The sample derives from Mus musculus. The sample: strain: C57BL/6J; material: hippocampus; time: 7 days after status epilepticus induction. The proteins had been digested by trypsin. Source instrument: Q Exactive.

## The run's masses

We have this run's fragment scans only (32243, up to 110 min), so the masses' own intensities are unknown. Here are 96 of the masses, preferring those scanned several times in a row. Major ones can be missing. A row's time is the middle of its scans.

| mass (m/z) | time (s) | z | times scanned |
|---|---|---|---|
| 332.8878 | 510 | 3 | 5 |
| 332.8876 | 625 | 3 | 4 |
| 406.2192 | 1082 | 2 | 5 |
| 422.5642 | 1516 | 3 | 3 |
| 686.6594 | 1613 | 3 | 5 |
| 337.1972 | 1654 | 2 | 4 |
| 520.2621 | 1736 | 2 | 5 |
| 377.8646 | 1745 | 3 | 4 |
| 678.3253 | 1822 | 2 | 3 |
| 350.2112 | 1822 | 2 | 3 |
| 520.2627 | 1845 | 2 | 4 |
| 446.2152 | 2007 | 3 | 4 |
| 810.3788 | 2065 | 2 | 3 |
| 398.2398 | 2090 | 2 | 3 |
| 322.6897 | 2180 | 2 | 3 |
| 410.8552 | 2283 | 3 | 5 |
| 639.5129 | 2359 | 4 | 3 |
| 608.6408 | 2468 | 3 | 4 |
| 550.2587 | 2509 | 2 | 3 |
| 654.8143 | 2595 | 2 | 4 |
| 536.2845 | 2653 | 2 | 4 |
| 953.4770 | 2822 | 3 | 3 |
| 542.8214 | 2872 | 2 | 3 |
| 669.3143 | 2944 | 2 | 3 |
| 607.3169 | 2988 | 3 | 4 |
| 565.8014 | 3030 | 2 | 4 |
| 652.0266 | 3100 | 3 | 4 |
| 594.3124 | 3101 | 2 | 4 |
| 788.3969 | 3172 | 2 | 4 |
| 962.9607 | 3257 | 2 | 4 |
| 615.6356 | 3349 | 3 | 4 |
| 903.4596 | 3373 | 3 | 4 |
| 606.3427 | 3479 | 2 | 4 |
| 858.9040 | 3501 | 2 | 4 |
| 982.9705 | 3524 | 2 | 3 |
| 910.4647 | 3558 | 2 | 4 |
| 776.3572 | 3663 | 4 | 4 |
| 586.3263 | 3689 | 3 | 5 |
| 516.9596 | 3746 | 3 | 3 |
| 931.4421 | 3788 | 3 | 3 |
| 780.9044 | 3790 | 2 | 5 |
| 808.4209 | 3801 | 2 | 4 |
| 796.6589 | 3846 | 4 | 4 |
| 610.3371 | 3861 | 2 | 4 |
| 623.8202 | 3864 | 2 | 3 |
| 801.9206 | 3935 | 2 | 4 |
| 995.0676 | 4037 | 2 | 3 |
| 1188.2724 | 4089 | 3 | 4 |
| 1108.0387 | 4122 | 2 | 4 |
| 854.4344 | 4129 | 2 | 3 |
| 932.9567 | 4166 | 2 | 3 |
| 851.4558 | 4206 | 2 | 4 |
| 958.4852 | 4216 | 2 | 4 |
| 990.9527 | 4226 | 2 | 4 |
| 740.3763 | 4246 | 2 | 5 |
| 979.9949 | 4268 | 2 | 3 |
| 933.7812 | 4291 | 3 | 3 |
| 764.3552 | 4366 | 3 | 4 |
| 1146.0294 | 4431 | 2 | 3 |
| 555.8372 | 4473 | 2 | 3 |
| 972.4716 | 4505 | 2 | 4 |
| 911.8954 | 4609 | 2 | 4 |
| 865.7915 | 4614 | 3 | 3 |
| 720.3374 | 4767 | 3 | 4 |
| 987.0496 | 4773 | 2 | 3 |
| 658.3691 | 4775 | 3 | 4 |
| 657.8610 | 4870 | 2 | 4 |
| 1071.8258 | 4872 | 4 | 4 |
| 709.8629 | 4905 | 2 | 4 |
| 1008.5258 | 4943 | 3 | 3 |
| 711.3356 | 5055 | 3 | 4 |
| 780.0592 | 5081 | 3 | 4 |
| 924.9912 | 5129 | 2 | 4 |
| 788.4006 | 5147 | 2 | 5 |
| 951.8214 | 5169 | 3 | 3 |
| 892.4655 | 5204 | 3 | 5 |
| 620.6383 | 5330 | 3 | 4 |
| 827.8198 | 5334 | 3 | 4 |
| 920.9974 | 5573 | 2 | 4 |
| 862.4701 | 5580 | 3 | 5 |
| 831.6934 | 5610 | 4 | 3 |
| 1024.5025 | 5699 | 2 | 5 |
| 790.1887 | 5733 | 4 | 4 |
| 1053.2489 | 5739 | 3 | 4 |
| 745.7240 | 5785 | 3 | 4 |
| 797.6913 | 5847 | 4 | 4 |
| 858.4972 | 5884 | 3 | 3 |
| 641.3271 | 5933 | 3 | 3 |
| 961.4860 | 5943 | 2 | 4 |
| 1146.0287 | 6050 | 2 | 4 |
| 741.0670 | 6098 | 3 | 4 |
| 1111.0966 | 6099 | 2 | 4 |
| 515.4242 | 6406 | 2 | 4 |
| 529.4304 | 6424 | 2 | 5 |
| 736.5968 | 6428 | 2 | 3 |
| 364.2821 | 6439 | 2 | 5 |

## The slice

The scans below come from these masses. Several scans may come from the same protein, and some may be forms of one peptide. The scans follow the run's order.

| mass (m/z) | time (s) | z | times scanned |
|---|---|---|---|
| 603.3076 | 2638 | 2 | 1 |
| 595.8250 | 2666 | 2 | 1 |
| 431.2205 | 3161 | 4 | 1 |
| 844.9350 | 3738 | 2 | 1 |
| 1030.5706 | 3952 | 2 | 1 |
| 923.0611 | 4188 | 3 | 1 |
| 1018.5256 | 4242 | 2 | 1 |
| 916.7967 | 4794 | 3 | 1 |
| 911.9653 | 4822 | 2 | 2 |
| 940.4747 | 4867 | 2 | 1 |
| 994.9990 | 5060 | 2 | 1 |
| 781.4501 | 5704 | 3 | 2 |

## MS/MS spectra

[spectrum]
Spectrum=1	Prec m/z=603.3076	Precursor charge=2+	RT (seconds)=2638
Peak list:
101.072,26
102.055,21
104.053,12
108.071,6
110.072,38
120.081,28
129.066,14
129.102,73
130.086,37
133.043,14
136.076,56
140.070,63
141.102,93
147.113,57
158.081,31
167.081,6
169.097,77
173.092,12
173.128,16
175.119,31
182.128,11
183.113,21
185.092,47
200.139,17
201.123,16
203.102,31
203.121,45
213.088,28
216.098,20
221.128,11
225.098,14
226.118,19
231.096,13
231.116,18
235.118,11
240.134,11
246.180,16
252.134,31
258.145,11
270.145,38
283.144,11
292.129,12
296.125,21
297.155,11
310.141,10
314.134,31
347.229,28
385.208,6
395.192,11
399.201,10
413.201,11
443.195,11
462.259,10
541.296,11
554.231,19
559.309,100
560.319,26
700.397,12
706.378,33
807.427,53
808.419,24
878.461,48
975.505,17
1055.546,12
Peptide matches:
* ETPATFPDTVK (very high)
From: Neurobeachin (Nbea, Q9EPN1)
Fragment assignments: 102.055 -> a1, 120.081 -> Imm-F, 129.102 -> y1-H2O, 130.086 -> y1-NH3, 147.113 -> y1, 203.102 -> a2, 213.088 -> b2-H2O, 231.096 -> b2, 246.180 -> y2, 252.134 -> int(TPA-H2O), 270.145 -> int(TPA), 296.125 -> int(PDT-H2O), 310.141 -> b3-H2O, 314.134 -> int(PDT), 347.229 -> y3, 413.201 -> int(PDTV), 462.259 -> y4, 541.296 -> y5-H2O, 559.309 -> y5, 706.378 -> y6, 807.427 -> y7, 878.461 -> y8, 975.505 -> y9

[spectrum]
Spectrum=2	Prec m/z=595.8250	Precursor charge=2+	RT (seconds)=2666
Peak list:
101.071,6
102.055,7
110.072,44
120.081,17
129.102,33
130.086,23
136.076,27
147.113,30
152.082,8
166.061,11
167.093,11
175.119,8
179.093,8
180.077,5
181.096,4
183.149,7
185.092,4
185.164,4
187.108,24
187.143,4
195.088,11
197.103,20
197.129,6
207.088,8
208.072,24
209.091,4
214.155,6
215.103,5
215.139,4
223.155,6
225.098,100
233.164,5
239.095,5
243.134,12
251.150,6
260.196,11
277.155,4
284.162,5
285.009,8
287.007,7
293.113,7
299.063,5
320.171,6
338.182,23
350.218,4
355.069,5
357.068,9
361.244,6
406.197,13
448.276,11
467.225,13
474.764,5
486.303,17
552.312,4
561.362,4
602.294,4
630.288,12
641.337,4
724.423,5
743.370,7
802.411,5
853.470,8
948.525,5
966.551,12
Peptide matches:
* SHLEYLSTLK (very high)
From: Amino acid transporter heavy chain SLC3A2 (Slc3a2, P10852)
Fragment assignments: 102.055 -> Imm-E, 110.072 -> Imm-H, 129.102 -> y1-H2O, 130.086 -> y1-NH3, 136.076 -> Imm-Y, 147.113 -> y1, 187.143 -> int(TL-CO), 197.103 -> a2, 197.129 -> int(TL-H2O), 207.088 -> b2-H2O, 215.139 -> int(TL), 223.155 -> int(HL-CO), 225.098 -> b2, 243.134 -> int(LE), 251.150 -> int(HL), 260.196 -> y2, 277.155 -> int(YL), 293.113 -> int(EY), 320.171 -> b3-H2O, 338.182 -> b3, 361.244 -> y3, 406.197 -> int(LEY), 448.276 -> y4, 467.225 -> b4, 552.312 -> y9(2+), 561.362 -> y5, 602.294 -> a5, 630.288 -> b5, 724.423 -> y6, 743.370 -> b6, 853.470 -> y7, 966.551 -> y8

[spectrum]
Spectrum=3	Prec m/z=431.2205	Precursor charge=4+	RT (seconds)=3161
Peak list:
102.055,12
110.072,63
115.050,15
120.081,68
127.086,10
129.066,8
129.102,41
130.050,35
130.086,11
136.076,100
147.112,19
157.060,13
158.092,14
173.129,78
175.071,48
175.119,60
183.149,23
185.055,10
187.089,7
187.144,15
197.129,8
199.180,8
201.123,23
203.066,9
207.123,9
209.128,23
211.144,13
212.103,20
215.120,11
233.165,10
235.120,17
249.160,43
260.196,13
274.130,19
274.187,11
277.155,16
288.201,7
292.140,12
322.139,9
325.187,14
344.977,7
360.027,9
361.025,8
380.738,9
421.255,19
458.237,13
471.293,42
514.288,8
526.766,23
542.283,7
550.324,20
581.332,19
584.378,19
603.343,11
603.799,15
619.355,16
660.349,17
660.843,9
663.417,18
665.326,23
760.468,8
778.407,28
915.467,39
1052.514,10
Peptide matches:
* DSSILGPHHLDEFVR (very high)
From: Voltage-dependent R-type calcium channel subunit alpha-1E (Cacna1e, Q61290)
Fragment assignments: 102.055 -> Imm-E, 110.072 -> Imm-H, 120.081 -> Imm-F, 158.092 -> y1-NH3, 175.071 -> a2, 175.119 -> y1, 185.055 -> b2-H2O, 203.066 -> b2, 274.187 -> y2, 292.140 -> int(GPH), 421.255 -> y3, 458.237 -> y7(2+), 526.766 -> y8(2+), 603.799 -> y10(2+), 660.349 -> y11(2+), 665.326 -> y5, 778.407 -> y6, 915.467 -> y7

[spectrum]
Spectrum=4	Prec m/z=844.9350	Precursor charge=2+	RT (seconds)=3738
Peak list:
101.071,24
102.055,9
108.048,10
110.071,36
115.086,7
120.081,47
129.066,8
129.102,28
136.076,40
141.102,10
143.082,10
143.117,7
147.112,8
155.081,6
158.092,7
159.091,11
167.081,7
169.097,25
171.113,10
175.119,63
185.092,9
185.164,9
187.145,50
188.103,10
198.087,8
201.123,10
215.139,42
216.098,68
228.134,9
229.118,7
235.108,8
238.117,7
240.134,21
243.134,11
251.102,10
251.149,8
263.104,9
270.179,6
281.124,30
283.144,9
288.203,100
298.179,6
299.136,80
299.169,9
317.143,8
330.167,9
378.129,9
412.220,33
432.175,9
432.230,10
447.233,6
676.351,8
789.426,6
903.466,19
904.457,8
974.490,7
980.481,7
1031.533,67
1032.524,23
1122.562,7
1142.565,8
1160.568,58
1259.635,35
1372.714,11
Peptide matches:
* NTTLVEGANLC(+57.02)LDLR (very high)
From: Neuronal membrane glycoprotein M6-a (Gpm6a, P35802)
Fragment assignments: 101.071 -> int(GA-CO), 102.055 -> Imm-E, 129.066 -> int(GA), 158.092 -> y1-NH3, 175.119 -> y1, 187.145 -> int(TL-CO), 188.103 -> a2, 198.087 -> b2-H2O, 201.123 -> int(VE-CO), 215.139 -> int(TL), 216.098 -> b2, 228.134 -> int(NL), 229.118 -> int(VE), 288.203 -> y2, 299.136 -> b3-H2O, 299.169 -> int(ANL), 317.143 -> b3, 412.220 -> b4-H2O, 676.351 -> y5, 789.426 -> y6, 903.466 -> y7, 974.490 -> y8, 1031.533 -> y9, 1142.565 -> y10-H2O, 1160.568 -> y10, 1259.635 -> y11, 1372.714 -> y12

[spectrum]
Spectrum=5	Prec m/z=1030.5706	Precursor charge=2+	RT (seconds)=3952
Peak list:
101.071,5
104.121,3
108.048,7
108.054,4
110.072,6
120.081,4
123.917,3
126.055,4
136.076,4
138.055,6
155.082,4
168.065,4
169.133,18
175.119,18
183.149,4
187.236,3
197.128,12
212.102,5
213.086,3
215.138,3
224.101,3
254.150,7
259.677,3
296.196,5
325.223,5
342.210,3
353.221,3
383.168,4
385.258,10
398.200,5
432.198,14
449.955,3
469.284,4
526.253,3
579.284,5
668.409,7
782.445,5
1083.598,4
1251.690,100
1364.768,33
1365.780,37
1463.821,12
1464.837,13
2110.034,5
Peptide matches:
* GAAGSGPVVLPAGMINPSVPIR (high)
From: Neurobeachin (Nbea, Q9EPN1)
Fragment assignments: 101.071 -> a2, 155.082 -> int(GP), 169.133 -> int(PV-CO), 175.119 -> y1, 197.128 -> int(PV), 212.102 -> int(NP), 254.150 -> int(GPV), 296.196 -> int(PVV), 353.221 -> int(GPVV), 383.168 -> b6-H2O, 385.258 -> y3, 398.200 -> int(NPSV), 579.284 -> b8-H2O, 668.409 -> y6, 782.445 -> y7, 1083.598 -> y10, 1251.690 -> y12, 1364.768 -> y13, 1365.780 -> y13 13C, 1463.821 -> y14

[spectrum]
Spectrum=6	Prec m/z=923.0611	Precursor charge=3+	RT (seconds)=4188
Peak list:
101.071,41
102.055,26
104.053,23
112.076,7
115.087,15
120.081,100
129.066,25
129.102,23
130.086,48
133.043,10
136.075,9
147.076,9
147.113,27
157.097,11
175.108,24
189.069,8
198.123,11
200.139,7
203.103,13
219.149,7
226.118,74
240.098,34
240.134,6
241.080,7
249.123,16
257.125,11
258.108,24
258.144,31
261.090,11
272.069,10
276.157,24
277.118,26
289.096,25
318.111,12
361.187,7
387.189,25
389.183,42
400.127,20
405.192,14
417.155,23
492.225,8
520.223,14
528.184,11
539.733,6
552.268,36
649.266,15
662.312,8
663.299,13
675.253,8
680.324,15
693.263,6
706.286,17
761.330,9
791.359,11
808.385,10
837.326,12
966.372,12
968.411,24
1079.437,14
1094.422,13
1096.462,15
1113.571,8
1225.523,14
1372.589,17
Peptide matches:
* TTPQYMEGMEQVFEQC(+57.02)QQFEEK (very high)
From: Protein kinase C and casein kinase substrate in neurons protein 1 (Pacsin1, Q61644)
Fragment assignments: 101.071 -> Imm-Q, 102.055 -> Imm-E, 104.053 -> Imm-M, 120.081 -> Imm-F, 129.102 -> y1-H2O, 130.086 -> y1-NH3, 133.043 -> Imm-C(cam), 136.075 -> Imm-Y, 147.113 -> y1, 175.108 -> a2, 189.069 -> int(GM), 198.123 -> int(PQ-CO), 203.103 -> b2, 226.118 -> int(PQ), 240.098 -> int(EQ-H2O), 249.123 -> int(FE-CO), 257.125 -> int(QQ), 258.108 -> int(EQ), 258.144 -> y2-H2O, 261.090 -> int(ME), 276.157 -> y2, 277.118 -> int(FE), 289.096 -> int(QC(+57.02)), 318.111 -> int(MEG), 387.189 -> y3-H2O, 389.183 -> int(PQY), 405.192 -> y3, 417.155 -> int(QC(+57.02)Q), 520.223 -> int(PQYM), 539.733 -> y8-H2O(2+), 552.268 -> y4, 649.266 -> int(PQYME), 662.312 -> y5-H2O, 663.299 -> y5-NH3, 680.324 -> y5, 706.286 -> int(PQYMEG), 791.359 -> y6-NH3, 808.385 -> y6, 968.411 -> y7, 1079.437 -> y8-NH3, 1096.462 -> y8, 1225.523 -> y9, 1372.589 -> y10

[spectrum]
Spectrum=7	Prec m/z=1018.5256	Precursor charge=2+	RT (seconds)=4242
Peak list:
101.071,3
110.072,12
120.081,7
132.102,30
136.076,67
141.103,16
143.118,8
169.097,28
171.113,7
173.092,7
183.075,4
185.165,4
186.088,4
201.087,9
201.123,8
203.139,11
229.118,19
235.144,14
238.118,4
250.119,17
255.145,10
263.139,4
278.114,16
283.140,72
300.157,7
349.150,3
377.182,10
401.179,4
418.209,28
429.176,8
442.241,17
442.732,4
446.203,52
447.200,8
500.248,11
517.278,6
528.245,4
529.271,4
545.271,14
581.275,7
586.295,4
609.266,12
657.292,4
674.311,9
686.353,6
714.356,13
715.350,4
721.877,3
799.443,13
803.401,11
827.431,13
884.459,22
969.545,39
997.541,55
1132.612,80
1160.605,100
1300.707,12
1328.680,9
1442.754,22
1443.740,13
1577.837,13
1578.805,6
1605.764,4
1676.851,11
Peptide matches:
* GRLDSGQLGLYPANYVEAI (very high)
From: Protein kinase C and casein kinase substrate in neurons protein 1 (Pacsin1, Q61644)
Fragment assignments: 101.071 -> Imm-Q, 132.102 -> y1, 136.076 -> Imm-Y, 203.139 -> y2, 283.140 -> int(PAN), 300.157 -> int(VEA), 349.150 -> int(ANY), 377.182 -> int(NYV), 442.241 -> b4, 442.732 -> b9(2+), 446.203 -> int(YPAN), 529.271 -> b5, 545.271 -> int(PANYV), 586.295 -> b6, 674.311 -> int(PANYVE), 714.356 -> b7, 721.877 -> b14(2+), 799.443 -> a8, 803.401 -> b15(2+), 827.431 -> b8, 884.459 -> b9, 969.545 -> a10, 997.541 -> b10, 1132.612 -> a11, 1160.605 -> b11, 1300.707 -> a13, 1328.680 -> b13, 1442.754 -> b14

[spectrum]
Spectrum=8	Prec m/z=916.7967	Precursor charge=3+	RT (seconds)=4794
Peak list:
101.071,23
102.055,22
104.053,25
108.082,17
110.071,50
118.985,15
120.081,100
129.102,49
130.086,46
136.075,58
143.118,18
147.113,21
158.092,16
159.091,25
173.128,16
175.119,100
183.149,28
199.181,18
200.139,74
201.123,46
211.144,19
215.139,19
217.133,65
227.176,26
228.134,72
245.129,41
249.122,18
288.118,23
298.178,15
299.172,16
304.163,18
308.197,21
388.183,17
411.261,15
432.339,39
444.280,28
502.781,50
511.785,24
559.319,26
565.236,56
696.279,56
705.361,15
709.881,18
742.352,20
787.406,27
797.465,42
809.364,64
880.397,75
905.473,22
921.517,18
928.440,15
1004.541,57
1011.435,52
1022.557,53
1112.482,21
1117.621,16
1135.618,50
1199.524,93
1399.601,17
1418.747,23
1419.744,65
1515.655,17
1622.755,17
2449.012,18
Peptide matches:
* LGTLHGGLTATLVDSISTMALMC(+57.02)TER (high)
From: Acyl-coenzyme A thioesterase 13 (Acot13, Q9CQR4)
Fragment assignments: 102.055 -> Imm-E, 104.053 -> Imm-M, 110.071 -> Imm-H, 143.118 -> a2, 158.092 -> y1-NH3, 173.128 -> int(SI-CO), 175.119 -> y1, 201.123 -> int(SI), 215.139 -> int(TL), 228.134 -> int(GGL), 304.163 -> y2, 388.183 -> y3-NH3, 502.781 -> b11-H2O(2+), 511.785 -> b11(2+), 559.319 -> b12-H2O(2+), 565.236 -> y4, 696.279 -> y5, 709.881 -> b15-H2O(2+), 809.364 -> y6, 880.397 -> y7, 921.517 -> b10, 1004.541 -> b11-H2O, 1011.435 -> y8, 1022.557 -> b11, 1112.482 -> y9, 1117.621 -> b12-H2O, 1199.524 -> y10, 1418.747 -> b15-H2O

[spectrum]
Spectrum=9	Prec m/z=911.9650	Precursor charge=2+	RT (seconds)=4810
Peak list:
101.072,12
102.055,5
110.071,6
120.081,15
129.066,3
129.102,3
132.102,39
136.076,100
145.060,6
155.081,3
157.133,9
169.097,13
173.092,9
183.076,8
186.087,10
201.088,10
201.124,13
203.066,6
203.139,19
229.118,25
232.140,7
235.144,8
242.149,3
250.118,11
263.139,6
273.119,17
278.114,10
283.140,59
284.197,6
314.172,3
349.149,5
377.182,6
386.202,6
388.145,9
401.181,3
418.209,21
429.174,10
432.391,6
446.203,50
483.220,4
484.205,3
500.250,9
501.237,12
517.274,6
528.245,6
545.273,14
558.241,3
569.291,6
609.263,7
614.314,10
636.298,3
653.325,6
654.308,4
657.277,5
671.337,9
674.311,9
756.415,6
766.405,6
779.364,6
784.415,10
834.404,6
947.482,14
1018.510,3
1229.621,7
Against scan 7, this peptide measures about 213.12 Da lighter. The peaks in common include that scan's y1 and y2. Moved by the same mass: that scan's b4 to 229.118 (b2 here), b7 to 501.237 (b5 here), b8 to 614.314 (b6 here), b9 to 671.337 (b7 here), b10 to 784.415 (b8 here).
Peptide matches:
* LDSGQLGLYPANYVEAI (very high)
From: Protein kinase C and casein kinase substrate in neurons protein 1 (Pacsin1, Q61644)
Fragment assignments: 101.072 -> Imm-Q, 102.055 -> Imm-E, 132.102 -> y1, 136.076 -> Imm-Y, 201.124 -> a2, 203.139 -> y2, 229.118 -> b2, 273.119 -> int(SGQ), 283.140 -> int(PAN), 284.197 -> int(LGL), 314.172 -> y3-H2O, 349.149 -> int(ANY), 377.182 -> int(NYV), 386.202 -> int(SGQL), 388.145 -> int(DSGQ), 446.203 -> int(YPAN), 483.220 -> b5-H2O, 484.205 -> b5-NH3, 501.237 -> b5, 545.273 -> int(PANYV), 614.314 -> b6, 653.325 -> b7-H2O, 654.308 -> b7-NH3, 671.337 -> b7, 674.311 -> int(PANYVE), 766.405 -> b8-H2O, 784.415 -> b8, 947.482 -> b9, 1229.621 -> b12

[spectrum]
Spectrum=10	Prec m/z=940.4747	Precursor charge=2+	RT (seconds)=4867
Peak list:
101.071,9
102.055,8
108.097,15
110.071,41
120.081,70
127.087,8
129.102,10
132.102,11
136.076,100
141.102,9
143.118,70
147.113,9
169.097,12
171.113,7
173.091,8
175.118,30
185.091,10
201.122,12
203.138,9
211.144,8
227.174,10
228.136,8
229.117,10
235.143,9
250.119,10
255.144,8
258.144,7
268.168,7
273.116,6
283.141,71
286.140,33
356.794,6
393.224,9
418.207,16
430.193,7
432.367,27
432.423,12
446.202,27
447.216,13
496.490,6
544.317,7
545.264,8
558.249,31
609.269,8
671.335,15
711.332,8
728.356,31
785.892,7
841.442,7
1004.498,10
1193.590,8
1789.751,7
Against scan 9, the neutral mass is about 57.02 Da heavier. Recurring here: that scan's y1 and y2. Moved by the same mass: that scan's b2 to 286.140, b5 to 558.249, b6 to 671.335, b7 to 728.356, b8 to 841.442.
Peptide matches:
* (+57.02)-LDSGQLGLYPANYVEAI (high)
From: Protein kinase C and casein kinase substrate in neurons protein 1 (Pacsin1, Q61644)
Fragment assignments: 101.071 -> Imm-Q, 102.055 -> Imm-E, 132.102 -> y1, 136.076 -> Imm-Y, 143.118 -> a1, 171.113 -> b1, 203.138 -> y2, 258.144 -> a2, 273.116 -> int(SGQ), 283.141 -> int(PAN), 286.140 -> b2, 430.193 -> b4, 446.202 -> int(YPAN), 558.249 -> b5, 671.335 -> b6, 711.332 -> b7-NH3, 728.356 -> b7, 841.442 -> b8, 1004.498 -> b9

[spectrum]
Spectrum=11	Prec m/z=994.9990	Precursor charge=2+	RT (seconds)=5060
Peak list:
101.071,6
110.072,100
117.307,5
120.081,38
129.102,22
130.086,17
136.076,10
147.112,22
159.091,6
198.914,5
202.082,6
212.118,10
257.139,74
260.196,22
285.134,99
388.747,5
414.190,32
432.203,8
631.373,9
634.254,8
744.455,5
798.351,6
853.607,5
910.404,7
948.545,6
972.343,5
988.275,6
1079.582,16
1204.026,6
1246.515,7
Peptide matches:
* HFFSDYLMGFINSGILK (very high)
From: Lymphocyte antigen 6H (Ly6h, Q9WUC3)
Fragment assignments: 110.072 -> Imm-H, 120.081 -> Imm-F, 129.102 -> y1-H2O, 130.086 -> y1-NH3, 136.076 -> Imm-Y, 147.112 -> y1, 202.082 -> int(NS), 257.139 -> a2, 260.196 -> y2, 285.134 -> b2, 414.190 -> b3-H2O, 432.203 -> b3, 631.373 -> y6, 634.254 -> b5, 744.455 -> y7, 910.404 -> b7, 948.545 -> y9, 1079.582 -> y10

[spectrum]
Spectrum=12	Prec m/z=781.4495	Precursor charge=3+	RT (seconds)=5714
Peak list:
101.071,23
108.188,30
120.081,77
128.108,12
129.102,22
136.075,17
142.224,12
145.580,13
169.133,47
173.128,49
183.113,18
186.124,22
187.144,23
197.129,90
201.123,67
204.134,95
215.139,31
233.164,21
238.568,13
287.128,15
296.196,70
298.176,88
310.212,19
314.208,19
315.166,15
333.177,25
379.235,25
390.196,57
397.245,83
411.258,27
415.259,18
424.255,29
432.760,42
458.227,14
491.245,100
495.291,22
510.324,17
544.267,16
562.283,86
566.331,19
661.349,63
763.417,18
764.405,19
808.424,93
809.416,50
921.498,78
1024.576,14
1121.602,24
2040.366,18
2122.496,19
Peptide matches:
* VTLTLPVLNAAQSIIFVATGEGK (very high)
From: 6-phosphogluconolactonase (Pgls, Q9CQ60)
Fragment assignments: 101.071 -> Imm-Q, 120.081 -> Imm-F, 129.102 -> y1-H2O, 169.133 -> int(PV-CO), 173.128 -> a2, 183.113 -> b2-H2O, 186.124 -> y2-H2O, 187.144 -> int(TL-CO), 197.129 -> int(PV), 201.123 -> b2, 204.134 -> y2, 215.139 -> int(TL), 296.196 -> b3-H2O, 310.212 -> int(LPV), 314.208 -> b3, 315.166 -> y3-H2O, 333.177 -> y3, 390.196 -> y4, 397.245 -> b4-H2O, 411.258 -> int(TLPV), 415.259 -> b4, 424.255 -> int(PVLN), 491.245 -> y5, 495.291 -> int(PVLNA), 510.324 -> b5-H2O, 544.267 -> y6-H2O, 562.283 -> y6, 566.331 -> int(PVLNAA), 661.349 -> y7, 808.424 -> y8, 921.498 -> y9, 1121.602 -> y11

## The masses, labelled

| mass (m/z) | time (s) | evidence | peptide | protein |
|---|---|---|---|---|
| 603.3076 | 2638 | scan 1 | ETPATFPDTVK | Nbea |
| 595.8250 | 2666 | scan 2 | SHLEYLSTLK | Slc3a2 |
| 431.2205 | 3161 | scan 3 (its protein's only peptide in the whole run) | DSSILGPHHLDEFVR | Cacna1e (rests on one peptide) |
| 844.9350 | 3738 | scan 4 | NTTLVEGANLC(+57.02)LDLR | Gpm6a |
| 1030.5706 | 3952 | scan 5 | GAAGSGPVVLPAGMINPSVPIR | Nbea |
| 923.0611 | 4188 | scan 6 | TTPQYMEGMEQVFEQC(+57.02)QQFEEK | Pacsin1 |
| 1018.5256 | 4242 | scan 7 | GRLDSGQLGLYPANYVEAI | Pacsin1 |
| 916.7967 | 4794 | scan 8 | LGTLHGGLTATLVDSISTMALMC(+57.02)TER | Acot13 |
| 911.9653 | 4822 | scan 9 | LDSGQLGLYPANYVEAI | Pacsin1 |
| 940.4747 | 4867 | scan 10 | (+57.02)-LDSGQLGLYPANYVEAI | Pacsin1 |
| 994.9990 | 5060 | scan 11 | HFFSDYLMGFINSGILK | Ly6h |
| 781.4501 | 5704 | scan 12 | VTLTLPVLNAAQSIIFVATGEGK | Pgls |

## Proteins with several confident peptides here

- Scans 1 and 5: 2 peptides of Neurobeachin (Nbea, Q9EPN1). These scans cover residues 37-58 and 1633-1643 of its 2936 residues.
- Scans 6, 7, 9 and 10: 3 peptides of Protein kinase C and casein kinase substrate in neurons protein 1 (Pacsin1, Q61644). These scans cover residues 216-237 and 423-441 of its 441 residues.